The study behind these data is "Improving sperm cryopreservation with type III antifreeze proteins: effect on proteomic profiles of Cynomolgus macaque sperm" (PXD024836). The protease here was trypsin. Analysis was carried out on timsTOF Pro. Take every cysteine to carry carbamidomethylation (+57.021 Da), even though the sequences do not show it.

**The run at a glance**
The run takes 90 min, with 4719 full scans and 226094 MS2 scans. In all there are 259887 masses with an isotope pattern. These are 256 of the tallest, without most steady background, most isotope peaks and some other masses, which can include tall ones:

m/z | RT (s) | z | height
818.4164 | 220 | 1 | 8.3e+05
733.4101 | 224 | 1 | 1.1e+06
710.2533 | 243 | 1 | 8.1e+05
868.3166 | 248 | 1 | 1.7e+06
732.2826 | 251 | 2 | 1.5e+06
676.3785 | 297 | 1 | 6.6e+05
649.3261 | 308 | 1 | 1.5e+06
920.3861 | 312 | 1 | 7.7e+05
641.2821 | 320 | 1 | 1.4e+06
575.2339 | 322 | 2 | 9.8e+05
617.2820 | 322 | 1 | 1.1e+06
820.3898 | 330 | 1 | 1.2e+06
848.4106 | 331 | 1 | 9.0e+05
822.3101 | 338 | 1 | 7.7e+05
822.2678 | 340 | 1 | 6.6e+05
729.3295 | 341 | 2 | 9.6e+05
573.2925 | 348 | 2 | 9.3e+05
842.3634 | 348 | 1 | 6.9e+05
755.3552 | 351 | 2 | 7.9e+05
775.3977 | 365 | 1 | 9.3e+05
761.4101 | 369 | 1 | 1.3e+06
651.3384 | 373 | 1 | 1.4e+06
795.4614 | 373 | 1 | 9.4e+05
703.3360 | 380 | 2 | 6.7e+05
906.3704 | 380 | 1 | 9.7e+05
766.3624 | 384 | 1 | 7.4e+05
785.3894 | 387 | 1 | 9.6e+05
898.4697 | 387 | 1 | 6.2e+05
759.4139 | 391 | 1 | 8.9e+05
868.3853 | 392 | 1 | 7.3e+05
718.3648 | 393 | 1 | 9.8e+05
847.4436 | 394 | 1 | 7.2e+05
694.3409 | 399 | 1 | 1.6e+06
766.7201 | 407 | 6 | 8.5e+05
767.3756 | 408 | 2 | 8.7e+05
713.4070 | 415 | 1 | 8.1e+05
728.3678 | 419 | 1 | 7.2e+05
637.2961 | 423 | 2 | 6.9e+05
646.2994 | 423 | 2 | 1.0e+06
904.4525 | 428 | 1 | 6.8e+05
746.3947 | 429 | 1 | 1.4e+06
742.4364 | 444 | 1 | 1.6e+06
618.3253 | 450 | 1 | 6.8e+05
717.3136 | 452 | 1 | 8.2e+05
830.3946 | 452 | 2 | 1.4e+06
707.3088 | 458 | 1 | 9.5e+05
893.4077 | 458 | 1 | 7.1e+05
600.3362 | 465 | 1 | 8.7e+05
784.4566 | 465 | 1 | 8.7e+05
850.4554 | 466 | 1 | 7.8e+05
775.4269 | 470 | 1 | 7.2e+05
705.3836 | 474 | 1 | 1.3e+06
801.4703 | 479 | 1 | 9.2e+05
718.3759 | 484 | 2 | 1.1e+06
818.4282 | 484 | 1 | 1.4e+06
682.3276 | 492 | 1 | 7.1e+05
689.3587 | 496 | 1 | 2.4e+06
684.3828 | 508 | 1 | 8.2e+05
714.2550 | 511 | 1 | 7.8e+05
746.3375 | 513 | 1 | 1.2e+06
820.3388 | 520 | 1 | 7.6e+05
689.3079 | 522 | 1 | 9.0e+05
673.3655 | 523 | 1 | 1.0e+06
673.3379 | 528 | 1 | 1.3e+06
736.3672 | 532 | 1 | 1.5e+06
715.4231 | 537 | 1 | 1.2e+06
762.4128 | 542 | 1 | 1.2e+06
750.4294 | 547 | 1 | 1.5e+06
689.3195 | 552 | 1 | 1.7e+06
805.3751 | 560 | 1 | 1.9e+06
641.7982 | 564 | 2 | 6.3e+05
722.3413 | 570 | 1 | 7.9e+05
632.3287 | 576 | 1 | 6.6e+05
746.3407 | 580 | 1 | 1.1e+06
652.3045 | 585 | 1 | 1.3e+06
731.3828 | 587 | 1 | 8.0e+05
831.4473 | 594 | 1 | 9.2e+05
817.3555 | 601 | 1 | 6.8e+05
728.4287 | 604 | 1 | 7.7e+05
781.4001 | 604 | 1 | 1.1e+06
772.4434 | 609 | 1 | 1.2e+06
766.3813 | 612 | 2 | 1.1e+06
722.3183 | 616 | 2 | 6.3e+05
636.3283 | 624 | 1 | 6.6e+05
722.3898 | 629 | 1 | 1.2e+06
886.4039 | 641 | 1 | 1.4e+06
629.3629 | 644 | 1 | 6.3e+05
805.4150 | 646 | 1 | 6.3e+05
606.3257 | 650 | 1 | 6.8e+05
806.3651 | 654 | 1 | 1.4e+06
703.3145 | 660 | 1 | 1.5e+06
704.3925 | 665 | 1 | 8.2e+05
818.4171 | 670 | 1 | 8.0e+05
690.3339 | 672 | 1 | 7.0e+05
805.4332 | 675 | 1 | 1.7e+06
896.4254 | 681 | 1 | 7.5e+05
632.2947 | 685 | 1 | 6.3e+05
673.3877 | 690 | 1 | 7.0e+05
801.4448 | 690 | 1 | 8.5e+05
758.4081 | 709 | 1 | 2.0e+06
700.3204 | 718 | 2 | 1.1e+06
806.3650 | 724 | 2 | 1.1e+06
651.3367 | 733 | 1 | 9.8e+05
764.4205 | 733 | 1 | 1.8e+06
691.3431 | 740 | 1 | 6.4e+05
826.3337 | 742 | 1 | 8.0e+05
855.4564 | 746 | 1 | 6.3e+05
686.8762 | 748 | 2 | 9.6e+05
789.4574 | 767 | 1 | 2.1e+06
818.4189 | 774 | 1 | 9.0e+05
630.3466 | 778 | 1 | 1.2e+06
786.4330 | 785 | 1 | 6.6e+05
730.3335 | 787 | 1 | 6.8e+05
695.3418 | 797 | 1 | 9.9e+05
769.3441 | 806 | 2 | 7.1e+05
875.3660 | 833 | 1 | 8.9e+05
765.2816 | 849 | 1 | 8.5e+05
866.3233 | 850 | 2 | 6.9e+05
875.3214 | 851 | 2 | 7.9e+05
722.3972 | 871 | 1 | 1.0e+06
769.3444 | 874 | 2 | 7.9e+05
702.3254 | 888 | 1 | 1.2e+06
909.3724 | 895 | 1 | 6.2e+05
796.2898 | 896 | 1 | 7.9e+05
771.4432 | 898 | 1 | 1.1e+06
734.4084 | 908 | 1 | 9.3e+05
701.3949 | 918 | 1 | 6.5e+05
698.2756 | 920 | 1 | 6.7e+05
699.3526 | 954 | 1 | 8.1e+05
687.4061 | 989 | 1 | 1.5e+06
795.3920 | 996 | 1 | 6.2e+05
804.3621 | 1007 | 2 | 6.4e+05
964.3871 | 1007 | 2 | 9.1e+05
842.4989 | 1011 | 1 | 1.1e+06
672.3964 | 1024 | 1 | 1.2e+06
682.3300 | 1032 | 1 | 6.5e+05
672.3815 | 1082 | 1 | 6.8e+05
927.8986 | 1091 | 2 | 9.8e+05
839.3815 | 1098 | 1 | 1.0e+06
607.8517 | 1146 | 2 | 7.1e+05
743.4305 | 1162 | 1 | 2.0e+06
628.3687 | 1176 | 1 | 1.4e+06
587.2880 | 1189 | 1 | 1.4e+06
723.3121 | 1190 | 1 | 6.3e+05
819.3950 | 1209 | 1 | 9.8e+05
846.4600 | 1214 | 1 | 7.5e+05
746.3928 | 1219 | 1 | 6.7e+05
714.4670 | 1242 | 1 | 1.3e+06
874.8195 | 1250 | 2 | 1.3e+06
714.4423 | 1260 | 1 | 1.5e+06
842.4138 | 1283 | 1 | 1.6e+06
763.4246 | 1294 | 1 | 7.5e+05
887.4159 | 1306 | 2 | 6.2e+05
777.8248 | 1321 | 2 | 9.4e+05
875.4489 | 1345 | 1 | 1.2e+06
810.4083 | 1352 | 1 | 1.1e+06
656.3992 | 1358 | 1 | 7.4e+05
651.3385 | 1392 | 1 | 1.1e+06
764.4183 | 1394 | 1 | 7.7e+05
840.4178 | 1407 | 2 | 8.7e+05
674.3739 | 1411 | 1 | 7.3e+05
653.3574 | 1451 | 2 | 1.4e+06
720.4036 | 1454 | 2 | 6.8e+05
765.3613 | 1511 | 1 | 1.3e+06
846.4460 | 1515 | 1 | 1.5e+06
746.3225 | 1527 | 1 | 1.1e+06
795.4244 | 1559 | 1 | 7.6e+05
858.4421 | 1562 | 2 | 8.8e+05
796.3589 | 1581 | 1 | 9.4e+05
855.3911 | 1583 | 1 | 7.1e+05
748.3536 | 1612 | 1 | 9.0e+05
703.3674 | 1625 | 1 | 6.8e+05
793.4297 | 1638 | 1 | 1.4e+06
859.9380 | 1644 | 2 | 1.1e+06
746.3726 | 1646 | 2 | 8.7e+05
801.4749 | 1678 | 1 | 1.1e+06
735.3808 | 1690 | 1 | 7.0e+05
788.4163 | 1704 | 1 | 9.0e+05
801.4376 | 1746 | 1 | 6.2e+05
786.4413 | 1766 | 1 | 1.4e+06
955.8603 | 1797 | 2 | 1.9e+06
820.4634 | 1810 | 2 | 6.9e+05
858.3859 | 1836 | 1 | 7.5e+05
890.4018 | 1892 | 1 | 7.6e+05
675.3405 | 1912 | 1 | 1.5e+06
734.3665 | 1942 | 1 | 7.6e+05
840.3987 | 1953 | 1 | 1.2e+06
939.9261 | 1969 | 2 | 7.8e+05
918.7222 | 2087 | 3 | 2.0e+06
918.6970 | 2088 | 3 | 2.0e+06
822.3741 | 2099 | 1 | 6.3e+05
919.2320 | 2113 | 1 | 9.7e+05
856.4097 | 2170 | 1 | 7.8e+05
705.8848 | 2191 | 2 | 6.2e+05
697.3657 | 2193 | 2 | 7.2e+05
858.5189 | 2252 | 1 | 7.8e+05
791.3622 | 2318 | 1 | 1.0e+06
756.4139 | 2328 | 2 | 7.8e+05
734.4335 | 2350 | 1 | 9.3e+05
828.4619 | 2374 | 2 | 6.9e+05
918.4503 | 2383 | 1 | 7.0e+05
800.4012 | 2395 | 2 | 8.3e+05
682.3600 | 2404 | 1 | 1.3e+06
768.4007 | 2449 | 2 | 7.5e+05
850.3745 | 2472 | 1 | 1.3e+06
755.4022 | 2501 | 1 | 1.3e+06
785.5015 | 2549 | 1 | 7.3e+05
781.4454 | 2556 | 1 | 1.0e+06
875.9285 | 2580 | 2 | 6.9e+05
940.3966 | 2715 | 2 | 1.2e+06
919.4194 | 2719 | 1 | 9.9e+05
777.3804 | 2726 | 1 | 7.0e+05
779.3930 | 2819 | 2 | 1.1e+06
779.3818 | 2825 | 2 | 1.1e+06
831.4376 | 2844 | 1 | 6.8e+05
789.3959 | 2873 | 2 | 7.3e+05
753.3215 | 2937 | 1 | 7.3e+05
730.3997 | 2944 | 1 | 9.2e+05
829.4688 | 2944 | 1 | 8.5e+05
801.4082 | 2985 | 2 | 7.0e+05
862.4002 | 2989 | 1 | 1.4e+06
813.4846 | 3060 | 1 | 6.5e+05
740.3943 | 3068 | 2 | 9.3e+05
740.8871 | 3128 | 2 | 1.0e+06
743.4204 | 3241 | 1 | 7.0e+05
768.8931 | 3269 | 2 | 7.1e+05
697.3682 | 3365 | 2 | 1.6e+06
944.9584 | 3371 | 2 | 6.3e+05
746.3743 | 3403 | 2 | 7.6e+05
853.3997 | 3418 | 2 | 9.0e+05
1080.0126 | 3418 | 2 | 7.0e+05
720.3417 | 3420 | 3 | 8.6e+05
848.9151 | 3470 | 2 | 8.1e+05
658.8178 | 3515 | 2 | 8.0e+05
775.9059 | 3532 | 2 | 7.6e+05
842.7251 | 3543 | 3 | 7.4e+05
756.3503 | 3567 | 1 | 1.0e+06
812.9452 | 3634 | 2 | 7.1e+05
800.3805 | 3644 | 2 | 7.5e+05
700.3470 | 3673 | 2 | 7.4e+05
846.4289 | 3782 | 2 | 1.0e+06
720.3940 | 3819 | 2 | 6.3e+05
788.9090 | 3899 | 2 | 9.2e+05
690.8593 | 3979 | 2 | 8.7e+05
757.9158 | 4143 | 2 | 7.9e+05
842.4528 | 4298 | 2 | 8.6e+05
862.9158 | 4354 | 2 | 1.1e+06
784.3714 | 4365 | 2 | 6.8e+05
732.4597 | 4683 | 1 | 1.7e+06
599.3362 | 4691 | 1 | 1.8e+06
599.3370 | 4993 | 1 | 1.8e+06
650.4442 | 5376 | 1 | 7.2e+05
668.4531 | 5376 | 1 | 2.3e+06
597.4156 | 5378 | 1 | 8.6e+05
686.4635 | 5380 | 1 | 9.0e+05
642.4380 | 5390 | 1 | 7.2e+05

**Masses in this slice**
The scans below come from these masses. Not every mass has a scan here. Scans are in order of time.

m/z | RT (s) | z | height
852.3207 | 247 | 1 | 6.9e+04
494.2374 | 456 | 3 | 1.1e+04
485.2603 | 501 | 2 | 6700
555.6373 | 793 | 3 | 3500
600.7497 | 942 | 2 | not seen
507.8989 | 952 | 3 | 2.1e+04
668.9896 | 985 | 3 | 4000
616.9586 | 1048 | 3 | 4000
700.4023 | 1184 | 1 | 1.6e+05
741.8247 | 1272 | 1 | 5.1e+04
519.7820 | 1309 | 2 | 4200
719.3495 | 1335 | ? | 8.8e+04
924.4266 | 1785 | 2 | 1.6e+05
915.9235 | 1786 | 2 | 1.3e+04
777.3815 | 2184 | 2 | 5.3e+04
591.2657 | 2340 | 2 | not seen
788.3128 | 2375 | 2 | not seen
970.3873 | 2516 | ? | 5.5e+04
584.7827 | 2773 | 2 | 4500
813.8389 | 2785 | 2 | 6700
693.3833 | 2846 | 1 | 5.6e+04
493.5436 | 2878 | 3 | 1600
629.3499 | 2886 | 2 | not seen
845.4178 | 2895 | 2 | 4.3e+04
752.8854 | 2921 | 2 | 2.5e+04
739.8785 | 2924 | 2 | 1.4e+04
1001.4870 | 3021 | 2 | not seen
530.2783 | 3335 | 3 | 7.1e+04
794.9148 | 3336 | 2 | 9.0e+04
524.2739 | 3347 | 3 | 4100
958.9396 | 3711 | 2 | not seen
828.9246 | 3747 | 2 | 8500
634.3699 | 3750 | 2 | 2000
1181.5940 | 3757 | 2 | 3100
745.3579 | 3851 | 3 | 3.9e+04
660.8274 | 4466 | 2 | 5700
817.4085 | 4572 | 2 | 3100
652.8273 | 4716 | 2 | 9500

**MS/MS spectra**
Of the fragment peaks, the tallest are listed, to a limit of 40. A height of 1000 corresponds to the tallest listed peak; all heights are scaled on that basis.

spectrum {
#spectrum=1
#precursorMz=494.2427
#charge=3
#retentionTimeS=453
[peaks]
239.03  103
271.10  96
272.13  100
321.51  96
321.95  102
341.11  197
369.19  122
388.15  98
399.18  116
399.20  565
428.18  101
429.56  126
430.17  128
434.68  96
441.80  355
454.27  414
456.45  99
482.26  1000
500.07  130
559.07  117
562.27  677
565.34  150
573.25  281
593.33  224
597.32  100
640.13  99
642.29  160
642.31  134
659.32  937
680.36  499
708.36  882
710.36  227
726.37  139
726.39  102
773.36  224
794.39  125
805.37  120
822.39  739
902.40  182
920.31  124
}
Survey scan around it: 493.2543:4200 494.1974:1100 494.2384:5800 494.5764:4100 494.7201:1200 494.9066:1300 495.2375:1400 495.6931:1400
Ions assigned: 272.13 = b2 | 369.19 = b3 | 399.20 = y3 | 454.27 = a4 | 482.26 = b4 | 562.27 = y4 | 642.29 = y5-NH3 | 659.32 = y5 | 680.36 = a6 | 708.36 = b6 | 773.36 = y6 | 805.37 = b7-NH3 | 822.39 = b7 | 902.40 = y7
Candidates:
* DRPLPENPYHSR	99%

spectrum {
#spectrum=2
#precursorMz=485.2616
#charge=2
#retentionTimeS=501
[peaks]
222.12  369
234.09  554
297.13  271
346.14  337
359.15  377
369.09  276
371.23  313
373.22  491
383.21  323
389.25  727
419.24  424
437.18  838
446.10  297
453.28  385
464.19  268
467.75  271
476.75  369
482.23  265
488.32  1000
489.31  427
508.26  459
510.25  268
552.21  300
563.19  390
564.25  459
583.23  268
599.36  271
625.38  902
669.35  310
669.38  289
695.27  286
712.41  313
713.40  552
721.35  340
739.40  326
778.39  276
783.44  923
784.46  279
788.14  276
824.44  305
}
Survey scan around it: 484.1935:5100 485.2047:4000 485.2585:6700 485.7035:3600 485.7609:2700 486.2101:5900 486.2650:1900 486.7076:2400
Ions assigned: 371.23 = y3-H2O | 389.25 = y3 | 476.75 = precursor-NH3(2+) | 488.32 = y4 | 625.38 = y5 | 712.41 = y6 | 783.44 = y7
Candidates:
* WASHVLTR	90%

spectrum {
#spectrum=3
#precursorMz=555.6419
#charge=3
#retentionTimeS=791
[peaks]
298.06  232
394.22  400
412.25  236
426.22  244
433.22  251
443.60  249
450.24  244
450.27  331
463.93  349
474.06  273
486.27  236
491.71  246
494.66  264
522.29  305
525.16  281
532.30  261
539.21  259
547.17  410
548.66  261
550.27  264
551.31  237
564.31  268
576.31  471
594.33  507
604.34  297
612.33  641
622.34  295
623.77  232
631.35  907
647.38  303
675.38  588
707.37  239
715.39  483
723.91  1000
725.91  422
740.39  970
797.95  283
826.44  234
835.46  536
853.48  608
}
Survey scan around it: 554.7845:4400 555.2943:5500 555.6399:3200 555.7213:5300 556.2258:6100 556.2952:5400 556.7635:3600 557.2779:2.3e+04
Ions assigned: 394.22 = y3-H2O | 450.24 = int(AHLQ) | 463.93 = y12(3+) | 522.29 = y9-H2O(2+) | 594.33 = y5-H2O | 604.34 = b6 | 612.33 = y5 | 622.34 = y11-H2O(2+) | 631.35 = y11(2+) | 647.38 = a7 | 675.38 = b7 | 715.39 = y13-NH3(2+) | 723.91 = y13(2+) | 740.39 = y6 | 835.46 = y7-H2O | 853.48 = y7
Candidates:
* AFGKTVAHLQTVQHK	99%

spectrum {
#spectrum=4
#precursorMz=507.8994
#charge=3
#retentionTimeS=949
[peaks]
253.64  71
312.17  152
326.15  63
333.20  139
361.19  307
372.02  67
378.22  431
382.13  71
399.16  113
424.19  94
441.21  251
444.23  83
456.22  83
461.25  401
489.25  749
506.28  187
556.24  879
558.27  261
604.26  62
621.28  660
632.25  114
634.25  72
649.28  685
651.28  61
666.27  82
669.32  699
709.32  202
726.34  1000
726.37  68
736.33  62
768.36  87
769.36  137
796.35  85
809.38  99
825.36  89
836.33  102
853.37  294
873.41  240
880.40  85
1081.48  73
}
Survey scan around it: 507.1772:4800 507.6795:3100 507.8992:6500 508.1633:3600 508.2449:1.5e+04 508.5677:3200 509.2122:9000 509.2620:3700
Ions assigned: 312.17 = y2 | 333.20 = a3 | 361.19 = b3 | 382.13 = int(DEH) | 424.19 = y3-NH3 | 441.21 = y3 | 461.25 = a4 | 489.25 = b4 | 556.24 = y4 | 621.28 = a5 | 632.25 = b5-NH3 | 649.28 = b5 | 669.32 = y5 | 709.32 = y6-NH3 | 726.34 = y6 | 796.35 = b6 | 836.33 = b7-NH3 | 853.37 = b7 | 873.41 = y7 | 1081.48 = b9
Candidates:
* RGFQCFGLDEHR	99%

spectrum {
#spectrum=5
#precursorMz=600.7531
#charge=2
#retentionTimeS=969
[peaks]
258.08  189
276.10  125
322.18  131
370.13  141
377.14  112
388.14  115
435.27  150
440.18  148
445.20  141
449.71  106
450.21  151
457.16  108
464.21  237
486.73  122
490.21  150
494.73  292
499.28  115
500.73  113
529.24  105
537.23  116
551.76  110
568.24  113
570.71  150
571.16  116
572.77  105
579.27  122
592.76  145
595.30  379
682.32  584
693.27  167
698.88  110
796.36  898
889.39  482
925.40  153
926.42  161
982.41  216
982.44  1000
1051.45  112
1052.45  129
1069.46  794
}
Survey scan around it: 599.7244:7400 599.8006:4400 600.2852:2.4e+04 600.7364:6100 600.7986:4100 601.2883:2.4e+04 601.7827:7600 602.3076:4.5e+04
Ions assigned: 258.08 = b3-H2O | 276.10 = b3 | 322.18 = y2 | 388.14 = int(SGEN) | 435.27 = y3 | 595.30 = y4 | 682.32 = y5 | 796.36 = y6 | 925.40 = y7 | 982.44 = y8 | 1051.45 = y9-H2O | 1052.45 = y9-NH3 | 1069.46 = y9
Candidates:
* MSGENSCIFR	99%

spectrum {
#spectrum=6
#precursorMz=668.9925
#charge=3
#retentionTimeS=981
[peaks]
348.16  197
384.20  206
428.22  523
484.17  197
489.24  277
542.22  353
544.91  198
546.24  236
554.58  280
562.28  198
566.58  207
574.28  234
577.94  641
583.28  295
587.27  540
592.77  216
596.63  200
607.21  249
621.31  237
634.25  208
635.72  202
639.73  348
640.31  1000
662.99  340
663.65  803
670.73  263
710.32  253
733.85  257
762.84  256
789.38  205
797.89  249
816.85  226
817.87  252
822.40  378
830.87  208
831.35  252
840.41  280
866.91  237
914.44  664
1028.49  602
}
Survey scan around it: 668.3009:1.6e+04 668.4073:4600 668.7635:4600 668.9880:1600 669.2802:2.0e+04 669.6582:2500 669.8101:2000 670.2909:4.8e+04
Ions assigned: 489.24 = b9(2+) | 574.28 = y10-H2O(2+) | 577.94 = y15(3+) | 583.28 = y10(2+) | 640.31 = b6 | 662.99 = precursor-H2O(3+) | 710.32 = b7-NH3 | 733.85 = y13(2+) | 789.38 = y14-NH3(2+) | 797.89 = y14(2+) | 822.40 = b8-H2O | 830.87 = b15(2+) | 840.41 = b8 | 914.44 = y8 | 1028.49 = y9
Candidates:
* SSVHQTSLHNSDTEHVVK	90%

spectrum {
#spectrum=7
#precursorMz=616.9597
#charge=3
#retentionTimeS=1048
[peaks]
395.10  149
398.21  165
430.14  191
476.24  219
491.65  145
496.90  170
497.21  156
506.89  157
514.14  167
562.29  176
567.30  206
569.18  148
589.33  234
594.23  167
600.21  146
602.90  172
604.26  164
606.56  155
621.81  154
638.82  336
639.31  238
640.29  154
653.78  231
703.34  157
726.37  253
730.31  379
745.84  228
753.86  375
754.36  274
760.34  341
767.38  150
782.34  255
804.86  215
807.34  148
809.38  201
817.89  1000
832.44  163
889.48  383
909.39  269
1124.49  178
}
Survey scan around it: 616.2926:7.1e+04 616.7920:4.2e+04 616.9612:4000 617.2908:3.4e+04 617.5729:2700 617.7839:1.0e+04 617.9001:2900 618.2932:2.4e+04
Ions assigned: 476.24 = y4 | 589.33 = y5 | 638.82 = y11(2+) | 703.34 = y12(2+) | 726.37 = y6 | 753.86 = y13(2+) | 809.38 = y15-NH3(2+) | 817.89 = y15(2+)
Candidates:
* DVGATEGHDLQHISNQK	90%

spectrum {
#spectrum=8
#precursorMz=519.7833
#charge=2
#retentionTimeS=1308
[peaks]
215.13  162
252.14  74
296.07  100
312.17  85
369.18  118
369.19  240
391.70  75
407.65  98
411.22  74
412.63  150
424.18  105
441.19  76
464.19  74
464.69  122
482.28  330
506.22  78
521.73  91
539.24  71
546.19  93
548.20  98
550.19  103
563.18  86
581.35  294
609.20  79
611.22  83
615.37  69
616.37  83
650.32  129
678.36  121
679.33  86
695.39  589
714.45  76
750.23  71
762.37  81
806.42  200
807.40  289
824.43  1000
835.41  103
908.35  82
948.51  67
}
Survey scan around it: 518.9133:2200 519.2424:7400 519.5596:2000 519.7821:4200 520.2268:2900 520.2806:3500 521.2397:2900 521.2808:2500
Ions assigned: 312.17 = y2 | 369.19 = y3 | 441.19 = b4-NH3 | 482.28 = y4 | 581.35 = y5 | 678.36 = y6-NH3 | 695.39 = y6 | 806.42 = y7-H2O | 807.40 = y7-NH3 | 824.43 = y7
Candidates:
* TLENVIGHR	99%

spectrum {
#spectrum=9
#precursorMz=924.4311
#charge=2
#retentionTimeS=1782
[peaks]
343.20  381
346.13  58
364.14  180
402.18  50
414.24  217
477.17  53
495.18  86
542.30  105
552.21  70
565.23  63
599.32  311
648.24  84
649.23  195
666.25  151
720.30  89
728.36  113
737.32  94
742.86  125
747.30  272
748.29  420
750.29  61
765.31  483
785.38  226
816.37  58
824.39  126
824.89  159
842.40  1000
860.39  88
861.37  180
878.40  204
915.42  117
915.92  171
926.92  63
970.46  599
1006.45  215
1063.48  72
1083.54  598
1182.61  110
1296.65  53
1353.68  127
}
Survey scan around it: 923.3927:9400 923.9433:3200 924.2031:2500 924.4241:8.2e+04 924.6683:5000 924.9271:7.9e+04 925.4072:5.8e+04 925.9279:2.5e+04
Ions assigned: 343.20 = y3 | 346.13 = b3-H2O | 364.14 = b3 | 402.18 = int(MGNV) | 414.24 = y4 | 477.17 = b4-H2O | 495.18 = b4 | 542.30 = y5 | 552.21 = b5 | 599.32 = y6 | 648.24 = b6-H2O | 649.23 = b6-NH3 | 666.25 = b6 | 728.36 = y7 | 737.32 = a7 | 742.86 = y15(2+) | 747.30 = b7-H2O | 748.29 = b7-NH3 | 765.31 = b7 | 785.38 = y8 | 824.39 = y16(2+) | 824.89 = y16(2+) isotope | 842.40 = y9 | 860.39 = b8-H2O | 861.37 = b8-NH3 | 878.40 = b8 | 915.42 = precursor-H2O(2+) | 915.92 = precursor-NH3(2+) | 970.46 = y10 | 1006.45 = b9 | 1063.48 = b10 | 1083.54 = y11 | 1182.61 = y12 | 1296.65 = y13 | 1353.68 = y14
Candidates:
* EAYMGNVLQGGEGQAPAR	99%

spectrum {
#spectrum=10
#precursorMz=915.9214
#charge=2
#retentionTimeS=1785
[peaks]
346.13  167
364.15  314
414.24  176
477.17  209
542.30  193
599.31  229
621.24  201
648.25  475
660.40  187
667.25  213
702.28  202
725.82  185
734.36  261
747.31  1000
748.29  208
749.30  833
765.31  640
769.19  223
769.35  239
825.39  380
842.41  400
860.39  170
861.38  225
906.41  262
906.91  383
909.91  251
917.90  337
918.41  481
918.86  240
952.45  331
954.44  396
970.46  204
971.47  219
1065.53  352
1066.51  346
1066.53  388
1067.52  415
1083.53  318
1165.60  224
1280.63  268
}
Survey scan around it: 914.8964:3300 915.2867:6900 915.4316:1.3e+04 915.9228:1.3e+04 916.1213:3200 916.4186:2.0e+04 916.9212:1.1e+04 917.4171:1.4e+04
Ions assigned: 346.13 = b3-H2O | 364.15 = b3 | 414.24 = y4 | 477.17 = b4-H2O | 542.30 = y5 | 648.25 = b6-H2O | 734.36 = y15(2+) | 747.31 = b7-H2O | 748.29 = b7-NH3 | 765.31 = b7 | 825.39 = y9-NH3 | 842.41 = y9 | 860.39 = b8-H2O | 861.38 = b8-NH3 | 906.91 = precursor-H2O(2+) | 1066.53 = y11 | 1165.60 = y12
Candidates:
* EAYMGNVLQ[Ammonia-loss]GGEGQAPAR	20%
* EAYMGNVLQGGEGQ[Ammonia-loss]APAR	5%
The peaks do not settle the modification site.

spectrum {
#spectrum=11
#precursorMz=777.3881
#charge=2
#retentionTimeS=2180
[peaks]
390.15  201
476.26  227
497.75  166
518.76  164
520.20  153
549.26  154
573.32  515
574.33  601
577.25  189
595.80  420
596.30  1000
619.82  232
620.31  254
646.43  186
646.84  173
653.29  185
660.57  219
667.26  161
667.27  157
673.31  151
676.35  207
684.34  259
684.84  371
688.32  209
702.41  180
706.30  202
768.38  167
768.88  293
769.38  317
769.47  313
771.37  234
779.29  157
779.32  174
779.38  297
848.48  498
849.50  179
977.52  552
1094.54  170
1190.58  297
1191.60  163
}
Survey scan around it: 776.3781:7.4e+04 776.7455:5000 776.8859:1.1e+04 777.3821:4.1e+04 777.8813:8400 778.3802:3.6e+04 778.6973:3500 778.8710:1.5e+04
Ions assigned: 476.26 = y4 | 520.20 = int(ENFE) | 573.32 = y5 | 577.25 = b5 | 619.82 = y10(2+) | 620.31 = y10(2+) isotope | 684.34 = y11(2+) | 684.84 = y11(2+) isotope | 706.30 = b6 | 768.38 = precursor-H2O(2+) | 768.88 = precursor-NH3(2+) | 769.38 = precursor-NH3(2+) isotope | 848.48 = y7 | 977.52 = y8
Candidates:
* SVENFEFKPELSK	99%

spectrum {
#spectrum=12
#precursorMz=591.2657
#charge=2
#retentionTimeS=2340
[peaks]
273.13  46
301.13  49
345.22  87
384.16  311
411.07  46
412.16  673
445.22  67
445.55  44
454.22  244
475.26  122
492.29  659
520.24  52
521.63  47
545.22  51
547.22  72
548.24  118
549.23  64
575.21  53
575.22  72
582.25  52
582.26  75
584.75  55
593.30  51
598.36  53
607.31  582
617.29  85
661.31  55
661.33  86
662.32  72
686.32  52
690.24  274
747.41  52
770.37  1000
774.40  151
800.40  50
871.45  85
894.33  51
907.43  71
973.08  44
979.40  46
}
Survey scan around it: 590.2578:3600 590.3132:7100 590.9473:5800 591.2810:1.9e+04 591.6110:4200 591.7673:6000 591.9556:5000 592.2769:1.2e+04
Ions assigned: 301.13 = int(YH) | 345.22 = y3 | 384.16 = a3 | 412.16 = b3 | 445.22 = y7-H2O(2+) | 454.22 = y7(2+) | 475.26 = y4-NH3 | 492.29 = y4 | 547.22 = a4 | 575.22 = b4 | 582.26 = precursor-H2O(2+) | 607.31 = y5 | 690.24 = b5 | 770.37 = y6 | 894.33 = b7 | 907.43 = y7
Candidates:
* [Gln->pyro-Glu]-QYHYDFGLR	99%

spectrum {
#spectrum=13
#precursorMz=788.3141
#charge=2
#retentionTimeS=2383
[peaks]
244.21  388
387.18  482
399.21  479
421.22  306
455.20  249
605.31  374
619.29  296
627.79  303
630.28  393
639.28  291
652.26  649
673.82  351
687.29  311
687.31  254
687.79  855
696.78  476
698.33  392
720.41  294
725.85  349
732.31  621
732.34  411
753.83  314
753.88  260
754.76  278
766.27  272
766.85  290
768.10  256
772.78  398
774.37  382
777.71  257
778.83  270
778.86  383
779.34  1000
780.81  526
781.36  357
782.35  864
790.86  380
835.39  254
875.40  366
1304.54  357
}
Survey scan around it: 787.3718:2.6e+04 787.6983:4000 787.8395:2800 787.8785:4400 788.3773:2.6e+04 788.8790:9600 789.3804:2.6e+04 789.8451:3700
Ions assigned: nothing assigned
Candidates: no peptide assigned

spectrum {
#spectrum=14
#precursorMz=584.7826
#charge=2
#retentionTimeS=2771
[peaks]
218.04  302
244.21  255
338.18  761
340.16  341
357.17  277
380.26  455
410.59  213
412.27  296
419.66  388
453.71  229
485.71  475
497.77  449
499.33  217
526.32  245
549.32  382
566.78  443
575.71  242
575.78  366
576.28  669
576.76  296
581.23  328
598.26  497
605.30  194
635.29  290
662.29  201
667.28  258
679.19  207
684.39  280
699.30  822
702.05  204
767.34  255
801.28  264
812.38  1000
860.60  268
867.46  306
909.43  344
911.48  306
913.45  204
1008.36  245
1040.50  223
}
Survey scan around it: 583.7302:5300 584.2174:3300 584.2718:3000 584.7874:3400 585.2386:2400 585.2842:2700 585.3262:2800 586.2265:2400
Ions assigned: 338.18 = y2 | 357.17 = b3 | 575.78 = precursor-H2O(2+) | 576.28 = precursor-NH3(2+) | 581.23 = y4-NH3 | 598.26 = y4 | 699.30 = y5 | 812.38 = y6 | 911.48 = y7 | 1040.50 = y8
Candidates:
* QEVLTMEYR	99%

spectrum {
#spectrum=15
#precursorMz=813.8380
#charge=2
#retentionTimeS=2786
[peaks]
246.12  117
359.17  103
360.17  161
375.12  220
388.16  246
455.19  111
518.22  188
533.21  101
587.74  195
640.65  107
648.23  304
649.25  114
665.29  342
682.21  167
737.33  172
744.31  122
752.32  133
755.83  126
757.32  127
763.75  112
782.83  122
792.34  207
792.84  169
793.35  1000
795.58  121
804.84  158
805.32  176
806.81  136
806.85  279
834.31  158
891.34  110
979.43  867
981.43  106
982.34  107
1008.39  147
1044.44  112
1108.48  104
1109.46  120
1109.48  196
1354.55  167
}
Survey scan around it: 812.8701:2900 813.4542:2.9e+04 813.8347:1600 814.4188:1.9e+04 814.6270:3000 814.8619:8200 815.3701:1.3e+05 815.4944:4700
Ions assigned: 246.12 = a2 | 359.17 = int(INM) | 360.17 = a3 | 388.16 = b3 | 518.22 = y5 | 648.23 = b5 | 665.29 = y6 | 793.35 = y8 | 804.84 = precursor-H2O(2+) | 805.32 = precursor-NH3(2+) | 834.31 = b6 | 891.34 = b7 | 979.43 = y9 | 1108.48 = y10 | 1109.46 = b9
Candidates:
* CINMEWGAFGDNGR	99%

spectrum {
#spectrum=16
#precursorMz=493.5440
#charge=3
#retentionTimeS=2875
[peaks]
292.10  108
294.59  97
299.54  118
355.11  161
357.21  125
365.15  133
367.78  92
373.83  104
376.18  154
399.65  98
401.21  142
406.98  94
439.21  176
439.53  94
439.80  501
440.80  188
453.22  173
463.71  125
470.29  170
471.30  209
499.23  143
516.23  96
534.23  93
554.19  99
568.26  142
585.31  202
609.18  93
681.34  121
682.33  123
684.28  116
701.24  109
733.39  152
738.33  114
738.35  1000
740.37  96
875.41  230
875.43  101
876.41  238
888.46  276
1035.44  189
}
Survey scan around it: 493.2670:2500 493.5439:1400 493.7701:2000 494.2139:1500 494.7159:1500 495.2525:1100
Ions assigned: 355.11 = int(CHG) | 399.65 = b7(2+) | 453.22 = y3 | 568.26 = y4 | 681.34 = y5 | 738.35 = y6 | 875.41 = y7 | 876.41 = y7 isotope | 1035.44 = y8
Candidates:
* PNMTCHGIDFMR	99%

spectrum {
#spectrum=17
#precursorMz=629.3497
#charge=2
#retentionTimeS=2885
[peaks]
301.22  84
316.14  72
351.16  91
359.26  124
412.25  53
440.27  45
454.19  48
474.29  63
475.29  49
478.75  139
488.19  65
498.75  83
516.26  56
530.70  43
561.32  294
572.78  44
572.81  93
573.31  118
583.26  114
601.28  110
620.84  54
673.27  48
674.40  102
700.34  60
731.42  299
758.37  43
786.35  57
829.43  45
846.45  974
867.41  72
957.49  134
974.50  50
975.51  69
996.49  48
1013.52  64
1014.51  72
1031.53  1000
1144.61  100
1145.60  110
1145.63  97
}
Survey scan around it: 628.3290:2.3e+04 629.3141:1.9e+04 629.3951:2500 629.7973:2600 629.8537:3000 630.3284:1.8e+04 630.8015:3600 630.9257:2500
Ions assigned: 412.25 = y4-H2O | 572.81 = y10(2+) | 573.31 = y10(2+) isotope | 620.84 = precursor-NH3(2+) | 1013.52 = y9-H2O | 1014.51 = y9-NH3 | 1031.53 = y9 | 1144.61 = y10
Candidates:
* LIDTVK[Carbamyl]DPVSK	15%
* LIDTVKDPVSK[Carbamyl]	10%
The peaks do not settle the modification site.

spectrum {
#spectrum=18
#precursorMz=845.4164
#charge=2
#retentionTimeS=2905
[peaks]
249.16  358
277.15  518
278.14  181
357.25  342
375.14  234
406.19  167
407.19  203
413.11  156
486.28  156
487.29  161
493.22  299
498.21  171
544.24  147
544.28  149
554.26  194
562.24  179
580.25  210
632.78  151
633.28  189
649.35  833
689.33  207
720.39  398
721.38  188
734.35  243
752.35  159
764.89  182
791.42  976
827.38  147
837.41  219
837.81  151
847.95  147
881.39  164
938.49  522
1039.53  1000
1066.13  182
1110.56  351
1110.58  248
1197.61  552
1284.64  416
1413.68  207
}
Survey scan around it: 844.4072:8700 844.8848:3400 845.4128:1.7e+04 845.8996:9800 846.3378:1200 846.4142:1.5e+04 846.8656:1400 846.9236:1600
Ions assigned: 249.16 = a2 | 277.15 = b2 | 357.25 = y3 | 406.19 = b3 | 407.19 = int(SATF) | 486.28 = y4 | 493.22 = b4 | 562.24 = b5-H2O | 580.25 = b5 | 633.28 = b6-H2O | 649.35 = y5 | 720.39 = y6 | 734.35 = b7-H2O | 752.35 = b7 | 791.42 = y7 | 881.39 = b8-H2O | 938.49 = y8 | 1039.53 = y9 | 1110.58 = y10 | 1197.61 = y11 | 1284.64 = y12 | 1413.68 = y13
Candidates:
* YLESSATFAAYEPLK	99%

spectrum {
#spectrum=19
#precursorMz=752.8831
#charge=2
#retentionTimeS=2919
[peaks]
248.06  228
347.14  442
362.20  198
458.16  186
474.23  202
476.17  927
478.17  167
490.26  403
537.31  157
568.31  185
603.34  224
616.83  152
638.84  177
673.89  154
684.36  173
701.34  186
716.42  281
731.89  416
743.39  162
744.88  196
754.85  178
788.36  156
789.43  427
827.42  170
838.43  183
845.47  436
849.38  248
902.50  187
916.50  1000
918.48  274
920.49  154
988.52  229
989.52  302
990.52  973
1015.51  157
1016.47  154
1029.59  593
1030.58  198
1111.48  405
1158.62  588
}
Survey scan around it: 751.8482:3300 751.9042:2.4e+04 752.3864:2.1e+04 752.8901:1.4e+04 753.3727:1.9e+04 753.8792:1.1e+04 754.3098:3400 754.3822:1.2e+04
Ions assigned: 248.06 = b2 | 347.14 = b3 | 362.20 = y3 | 458.16 = b4-H2O | 476.17 = b4 | 490.26 = y4 | 603.34 = y5 | 716.42 = y6 | 845.47 = y7 | 916.50 = y8 | 1015.51 = b9 | 1029.59 = y9 | 1158.62 = y10
Candidates:
* SCVEIAELLQQSK	99%

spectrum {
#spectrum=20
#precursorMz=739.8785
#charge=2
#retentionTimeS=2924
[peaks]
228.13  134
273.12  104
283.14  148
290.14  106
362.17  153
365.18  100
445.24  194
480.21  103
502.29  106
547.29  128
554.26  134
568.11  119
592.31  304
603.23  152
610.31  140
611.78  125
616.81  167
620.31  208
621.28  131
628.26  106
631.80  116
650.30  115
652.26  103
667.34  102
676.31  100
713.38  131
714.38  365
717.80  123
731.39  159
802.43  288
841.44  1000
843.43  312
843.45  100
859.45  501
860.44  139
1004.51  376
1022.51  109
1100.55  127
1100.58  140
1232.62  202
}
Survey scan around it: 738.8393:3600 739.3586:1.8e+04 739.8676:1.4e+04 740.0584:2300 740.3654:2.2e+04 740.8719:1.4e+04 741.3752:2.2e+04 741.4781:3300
Ions assigned: nothing assigned
Candidates: no peptide assigned

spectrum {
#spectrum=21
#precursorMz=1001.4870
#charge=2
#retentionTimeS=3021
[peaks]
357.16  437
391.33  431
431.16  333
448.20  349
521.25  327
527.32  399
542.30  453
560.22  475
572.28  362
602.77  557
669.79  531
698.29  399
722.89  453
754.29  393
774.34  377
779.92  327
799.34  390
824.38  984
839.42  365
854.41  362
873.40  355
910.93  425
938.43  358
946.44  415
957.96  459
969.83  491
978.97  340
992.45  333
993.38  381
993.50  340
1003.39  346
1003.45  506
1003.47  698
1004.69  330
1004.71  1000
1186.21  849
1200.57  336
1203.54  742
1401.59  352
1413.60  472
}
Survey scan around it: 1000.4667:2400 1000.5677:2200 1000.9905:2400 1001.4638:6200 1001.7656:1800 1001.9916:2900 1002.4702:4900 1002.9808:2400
Ions assigned: nothing assigned
Candidates: unidentified

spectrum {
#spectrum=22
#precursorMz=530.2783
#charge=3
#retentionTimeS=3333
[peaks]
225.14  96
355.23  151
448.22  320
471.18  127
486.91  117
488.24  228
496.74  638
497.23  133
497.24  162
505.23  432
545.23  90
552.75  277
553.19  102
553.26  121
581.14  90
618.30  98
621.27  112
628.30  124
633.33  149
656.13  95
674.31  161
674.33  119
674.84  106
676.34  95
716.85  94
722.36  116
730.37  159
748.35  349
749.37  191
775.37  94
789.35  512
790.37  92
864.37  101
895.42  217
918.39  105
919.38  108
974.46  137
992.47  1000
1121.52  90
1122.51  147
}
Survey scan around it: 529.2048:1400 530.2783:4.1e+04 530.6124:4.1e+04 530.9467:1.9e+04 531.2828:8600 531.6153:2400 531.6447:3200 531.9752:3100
Ions assigned: 355.23 = b3 | 448.22 = y7(2+) | 488.24 = int(PFDK) | 496.74 = y8(2+) | 505.23 = y4 | 545.23 = int(DKWD) | 552.75 = y9-NH3(2+) | 633.33 = y5 | 674.33 = int(PFDKW) | 748.35 = y6 | 789.35 = int(PFDKWD) | 895.42 = y7 | 974.46 = y8-H2O | 992.47 = y8 | 1121.52 = y9
Candidates:
* LQLLEPFDKWDGK	99%

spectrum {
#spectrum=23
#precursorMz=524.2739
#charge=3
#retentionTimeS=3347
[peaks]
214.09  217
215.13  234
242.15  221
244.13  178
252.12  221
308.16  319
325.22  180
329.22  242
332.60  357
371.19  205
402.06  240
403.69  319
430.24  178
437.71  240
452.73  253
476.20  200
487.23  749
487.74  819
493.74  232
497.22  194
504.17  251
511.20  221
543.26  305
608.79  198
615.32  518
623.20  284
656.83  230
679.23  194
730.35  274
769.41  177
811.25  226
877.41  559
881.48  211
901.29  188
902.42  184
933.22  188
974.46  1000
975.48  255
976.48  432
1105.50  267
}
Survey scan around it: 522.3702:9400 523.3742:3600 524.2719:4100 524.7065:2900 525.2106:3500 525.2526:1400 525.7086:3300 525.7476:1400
Against scan 22, this peptide measures about 18.01 Da lighter. Shifted by that mass: scan 22's y4 to 487.23, y5 to 615.32, y6 to 730.35, y7 to 877.41, y8 to 974.46.
Ions assigned: 242.15 = b2 | 244.13 = int(DK) | 308.16 = y5(2+) | 487.23 = y4 | 487.74 = y8(2+) | 608.79 = y10(2+) | 615.32 = y5 | 656.83 = y11-NH3(2+) | 730.35 = y6 | 877.41 = y7 | 974.46 = y8
Candidates:
* LQLLEPFDKWD[Dehydrated]GK	85%

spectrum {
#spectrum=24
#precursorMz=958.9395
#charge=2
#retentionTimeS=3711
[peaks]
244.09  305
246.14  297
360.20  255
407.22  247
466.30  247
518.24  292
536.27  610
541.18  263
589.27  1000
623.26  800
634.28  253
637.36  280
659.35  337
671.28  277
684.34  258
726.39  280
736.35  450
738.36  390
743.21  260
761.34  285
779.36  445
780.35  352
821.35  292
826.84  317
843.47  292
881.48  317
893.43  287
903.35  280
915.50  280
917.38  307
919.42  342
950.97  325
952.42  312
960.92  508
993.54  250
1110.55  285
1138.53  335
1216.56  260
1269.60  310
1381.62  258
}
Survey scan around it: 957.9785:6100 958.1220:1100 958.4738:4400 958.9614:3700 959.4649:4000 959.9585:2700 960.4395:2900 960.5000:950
Ions assigned: nothing assigned
Candidates: unknown

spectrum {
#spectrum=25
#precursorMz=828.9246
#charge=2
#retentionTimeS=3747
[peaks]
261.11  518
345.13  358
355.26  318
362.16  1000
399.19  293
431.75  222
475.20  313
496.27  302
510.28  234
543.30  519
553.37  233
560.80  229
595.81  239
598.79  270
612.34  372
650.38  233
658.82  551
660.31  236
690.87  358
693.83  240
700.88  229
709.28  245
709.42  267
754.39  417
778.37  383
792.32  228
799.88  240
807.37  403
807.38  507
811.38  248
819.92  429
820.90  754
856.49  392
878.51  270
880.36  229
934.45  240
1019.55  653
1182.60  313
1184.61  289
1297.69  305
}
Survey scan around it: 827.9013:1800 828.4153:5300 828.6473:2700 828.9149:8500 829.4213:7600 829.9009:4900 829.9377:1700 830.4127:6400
Ions assigned: 261.11 = y2 | 345.13 = y3-NH3 | 362.16 = y3 | 510.28 = b8(2+) | 709.42 = b6 | 754.39 = b12-NH3(2+) | 778.37 = int(PIEQFY) | 819.92 = precursor-H2O(2+) | 856.49 = b7 | 1019.55 = b8 | 1182.60 = b9
Candidates:
* KLPIEQFYYLTQN	99%

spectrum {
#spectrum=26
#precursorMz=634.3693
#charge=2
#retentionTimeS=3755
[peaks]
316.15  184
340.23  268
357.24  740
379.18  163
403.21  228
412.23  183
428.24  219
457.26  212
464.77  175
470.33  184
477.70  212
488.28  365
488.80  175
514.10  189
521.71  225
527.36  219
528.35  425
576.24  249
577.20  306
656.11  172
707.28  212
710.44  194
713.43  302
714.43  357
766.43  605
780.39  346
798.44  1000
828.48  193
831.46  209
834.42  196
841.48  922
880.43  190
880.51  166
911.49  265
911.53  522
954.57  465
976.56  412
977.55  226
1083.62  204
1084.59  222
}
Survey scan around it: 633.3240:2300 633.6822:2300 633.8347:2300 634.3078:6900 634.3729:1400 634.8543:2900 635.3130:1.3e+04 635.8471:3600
Ions assigned: 470.33 = y4 | 527.36 = y5 | 713.43 = y6 | 780.39 = b7-H2O | 841.48 = y7 | 911.49 = b8 | 954.57 = y8 | 1083.62 = y9
Candidates:
* ALEIQWGIPIK	99%

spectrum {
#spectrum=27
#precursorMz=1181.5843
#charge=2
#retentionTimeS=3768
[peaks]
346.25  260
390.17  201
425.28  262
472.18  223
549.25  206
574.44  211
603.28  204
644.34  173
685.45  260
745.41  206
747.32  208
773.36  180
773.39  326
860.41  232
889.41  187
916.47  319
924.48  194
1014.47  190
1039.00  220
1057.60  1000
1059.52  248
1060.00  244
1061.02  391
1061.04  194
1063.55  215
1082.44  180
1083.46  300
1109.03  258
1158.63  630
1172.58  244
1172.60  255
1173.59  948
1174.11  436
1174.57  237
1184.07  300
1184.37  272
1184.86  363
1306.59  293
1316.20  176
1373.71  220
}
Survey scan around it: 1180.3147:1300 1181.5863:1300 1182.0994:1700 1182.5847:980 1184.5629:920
Ions assigned: 603.28 = b5 | 685.45 = y6 | 860.41 = b8 | 1057.60 = y10 | 1172.58 = precursor-H2O(2+)
Candidates:
* IELCSGLSEGGTTPSMGVLQVVK	60%

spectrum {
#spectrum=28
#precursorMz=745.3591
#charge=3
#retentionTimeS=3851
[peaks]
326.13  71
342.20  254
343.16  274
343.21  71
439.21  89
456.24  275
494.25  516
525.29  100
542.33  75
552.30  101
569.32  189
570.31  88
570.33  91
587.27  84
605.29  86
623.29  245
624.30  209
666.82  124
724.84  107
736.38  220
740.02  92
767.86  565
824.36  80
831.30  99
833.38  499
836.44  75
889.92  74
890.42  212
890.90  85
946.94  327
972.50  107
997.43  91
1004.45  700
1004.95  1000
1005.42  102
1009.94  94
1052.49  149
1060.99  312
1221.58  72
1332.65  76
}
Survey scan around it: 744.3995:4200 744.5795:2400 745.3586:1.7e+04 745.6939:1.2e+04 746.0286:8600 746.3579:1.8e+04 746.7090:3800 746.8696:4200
Ions assigned: 342.20 = b3 | 439.21 = b4-NH3 | 456.24 = b4 | 494.25 = y4 | 552.30 = b5-NH3 | 569.32 = b5 | 605.29 = y5-H2O | 623.29 = y5 | 666.82 = y11(2+) | 736.38 = y6 | 767.86 = y13(2+) | 824.36 = y14-H2O(2+) | 833.38 = y14(2+) | 889.92 = y15(2+) | 946.94 = y16(2+) | 972.50 = y8 | 1004.45 = y17(2+) | 1004.95 = y17(2+) isotope | 1052.49 = y18-NH3(2+) | 1060.99 = y18(2+) | 1332.65 = y11
Candidates:
* ILDNLMSDLSCHVIEPSYK	99%

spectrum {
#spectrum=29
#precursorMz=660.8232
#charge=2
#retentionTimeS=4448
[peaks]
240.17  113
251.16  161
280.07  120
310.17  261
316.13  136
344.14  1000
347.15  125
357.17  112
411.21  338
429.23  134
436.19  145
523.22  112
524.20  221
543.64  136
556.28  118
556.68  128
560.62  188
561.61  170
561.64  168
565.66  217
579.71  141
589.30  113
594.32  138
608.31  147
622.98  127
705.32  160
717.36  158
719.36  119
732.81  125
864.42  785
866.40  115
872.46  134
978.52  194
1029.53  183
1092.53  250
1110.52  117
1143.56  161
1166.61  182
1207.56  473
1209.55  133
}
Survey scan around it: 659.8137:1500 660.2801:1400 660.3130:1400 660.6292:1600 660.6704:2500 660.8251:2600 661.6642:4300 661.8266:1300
Ions assigned: 310.17 = y2 | 344.14 = b3 | 523.22 = int(DLFM[Oxidation]) | 717.36 = y5 | 864.42 = b7 | 1092.53 = y8 | 1143.56 = y9-CH4SO | 1207.56 = y9
Candidates:
* LDDLFM[Oxidation]IFYK	99%

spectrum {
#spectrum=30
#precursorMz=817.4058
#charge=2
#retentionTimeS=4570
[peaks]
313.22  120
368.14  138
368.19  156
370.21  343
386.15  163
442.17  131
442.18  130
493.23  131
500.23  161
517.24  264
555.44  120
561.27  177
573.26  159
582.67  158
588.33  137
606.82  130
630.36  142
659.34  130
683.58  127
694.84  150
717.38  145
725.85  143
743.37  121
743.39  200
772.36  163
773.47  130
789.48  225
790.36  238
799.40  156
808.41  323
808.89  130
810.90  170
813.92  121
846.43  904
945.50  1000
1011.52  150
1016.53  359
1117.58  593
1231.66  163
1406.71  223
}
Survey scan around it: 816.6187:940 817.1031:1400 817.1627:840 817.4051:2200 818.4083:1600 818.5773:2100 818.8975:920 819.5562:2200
Ions assigned: 370.21 = y3 | 386.15 = b4-H2O | 517.24 = b5 | 630.36 = y5 | 808.41 = precursor-H2O(2+) | 808.89 = precursor-NH3(2+) | 846.43 = y7 | 945.50 = y8 | 1016.53 = y9 | 1117.58 = y10
Candidates:
* MNGTLTAVESFLTIH	90%

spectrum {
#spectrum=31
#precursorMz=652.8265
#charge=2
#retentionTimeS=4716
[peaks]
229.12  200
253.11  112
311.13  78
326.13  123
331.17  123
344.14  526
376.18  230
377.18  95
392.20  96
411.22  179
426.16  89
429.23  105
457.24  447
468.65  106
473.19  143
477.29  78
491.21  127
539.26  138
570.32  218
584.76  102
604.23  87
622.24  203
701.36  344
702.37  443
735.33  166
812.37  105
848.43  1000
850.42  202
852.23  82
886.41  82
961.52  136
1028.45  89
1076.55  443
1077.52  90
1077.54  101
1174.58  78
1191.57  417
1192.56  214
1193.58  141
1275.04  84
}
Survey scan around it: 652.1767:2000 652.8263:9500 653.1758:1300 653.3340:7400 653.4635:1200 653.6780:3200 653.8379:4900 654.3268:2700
Compared with scan 29, the neutral mass is about 15.99 Da lighter. The peaks in common include scan 29's b3. Moved by the same mass: that scan's b7 to 848.43, y5 to 701.36, y8 to 1076.55, y9 to 1191.57.
Ions assigned: 229.12 = b2 | 311.13 = int(FY) | 326.13 = b3-H2O | 344.14 = b3 | 376.18 = int(DLF) | 457.24 = y3 | 491.21 = int(DDLF) | 570.32 = y4 | 701.36 = y5 | 735.33 = b6 | 848.43 = b7 | 961.52 = y7 | 1076.55 = y8 | 1191.57 = y9
Candidates:
* LDDLFMIFYK	99%

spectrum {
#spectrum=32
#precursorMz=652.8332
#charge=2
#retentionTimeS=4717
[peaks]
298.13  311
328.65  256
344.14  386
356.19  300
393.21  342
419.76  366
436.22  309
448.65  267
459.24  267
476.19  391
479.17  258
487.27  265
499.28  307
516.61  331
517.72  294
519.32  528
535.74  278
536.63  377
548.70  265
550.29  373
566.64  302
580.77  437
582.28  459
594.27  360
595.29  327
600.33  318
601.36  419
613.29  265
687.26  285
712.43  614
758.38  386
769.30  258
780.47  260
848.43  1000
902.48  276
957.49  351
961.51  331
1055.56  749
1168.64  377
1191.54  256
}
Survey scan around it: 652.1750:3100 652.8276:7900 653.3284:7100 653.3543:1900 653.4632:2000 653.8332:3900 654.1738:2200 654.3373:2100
Same precursor as scan 31 and at about the same time. Shared peaks include that scan's b3, b7 and y7.
Ions assigned: 344.14 = b3 | 848.43 = b7 | 961.51 = y7
Candidates:
* LDDLFMIFYK	60%

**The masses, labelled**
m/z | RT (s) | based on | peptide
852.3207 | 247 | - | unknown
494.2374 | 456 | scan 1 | DRPLPENPYHSR
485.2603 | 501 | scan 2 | WASHVLTR
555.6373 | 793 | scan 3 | AFGKTVAHLQTVQHK
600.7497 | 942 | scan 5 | MSGENSCIFR
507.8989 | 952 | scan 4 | RGFQCFGLDEHR
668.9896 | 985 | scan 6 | SSVHQTSLHNSDTEHVVK
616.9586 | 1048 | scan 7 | DVGATEGHDLQHISNQK
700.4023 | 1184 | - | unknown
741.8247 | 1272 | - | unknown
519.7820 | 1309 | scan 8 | TLENVIGHR
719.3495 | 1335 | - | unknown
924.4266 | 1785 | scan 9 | EAYMGNVLQGGEGQAPAR
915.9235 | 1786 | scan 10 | EAYMGNVLQ[Ammonia-loss]GGEGQAPAR (only a guess)
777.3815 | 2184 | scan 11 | SVENFEFKPELSK
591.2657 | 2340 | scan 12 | [Gln->pyro-Glu]-QYHYDFGLR
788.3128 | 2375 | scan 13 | unknown
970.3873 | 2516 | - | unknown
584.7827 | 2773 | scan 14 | QEVLTMEYR
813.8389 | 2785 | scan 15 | CINMEWGAFGDNGR
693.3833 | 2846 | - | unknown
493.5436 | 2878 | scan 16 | PNMTCHGIDFMR
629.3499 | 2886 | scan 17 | LIDTVK[Carbamyl]DPVSK (only a guess)
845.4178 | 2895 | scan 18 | YLESSATFAAYEPLK
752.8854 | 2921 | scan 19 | SCVEIAELLQQSK
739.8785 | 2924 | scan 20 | unknown
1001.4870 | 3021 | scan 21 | unknown
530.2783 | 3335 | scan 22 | LQLLEPFDKWDGK
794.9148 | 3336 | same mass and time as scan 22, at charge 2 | LQLLEPFDKWDGK
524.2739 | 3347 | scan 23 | LQLLEPFDKWD[Dehydrated]GK
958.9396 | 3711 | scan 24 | unknown
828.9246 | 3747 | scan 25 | KLPIEQFYYLTQN
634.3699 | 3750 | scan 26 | ALEIQWGIPIK
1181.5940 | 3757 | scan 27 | IELCSGLSEGGTTPSMGVLQVVK (uncertain)
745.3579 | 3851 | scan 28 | ILDNLMSDLSCHVIEPSYK
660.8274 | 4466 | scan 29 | LDDLFM[Oxidation]IFYK
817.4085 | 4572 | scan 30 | MNGTLTAVESFLTIH
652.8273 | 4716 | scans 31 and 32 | LDDLFMIFYK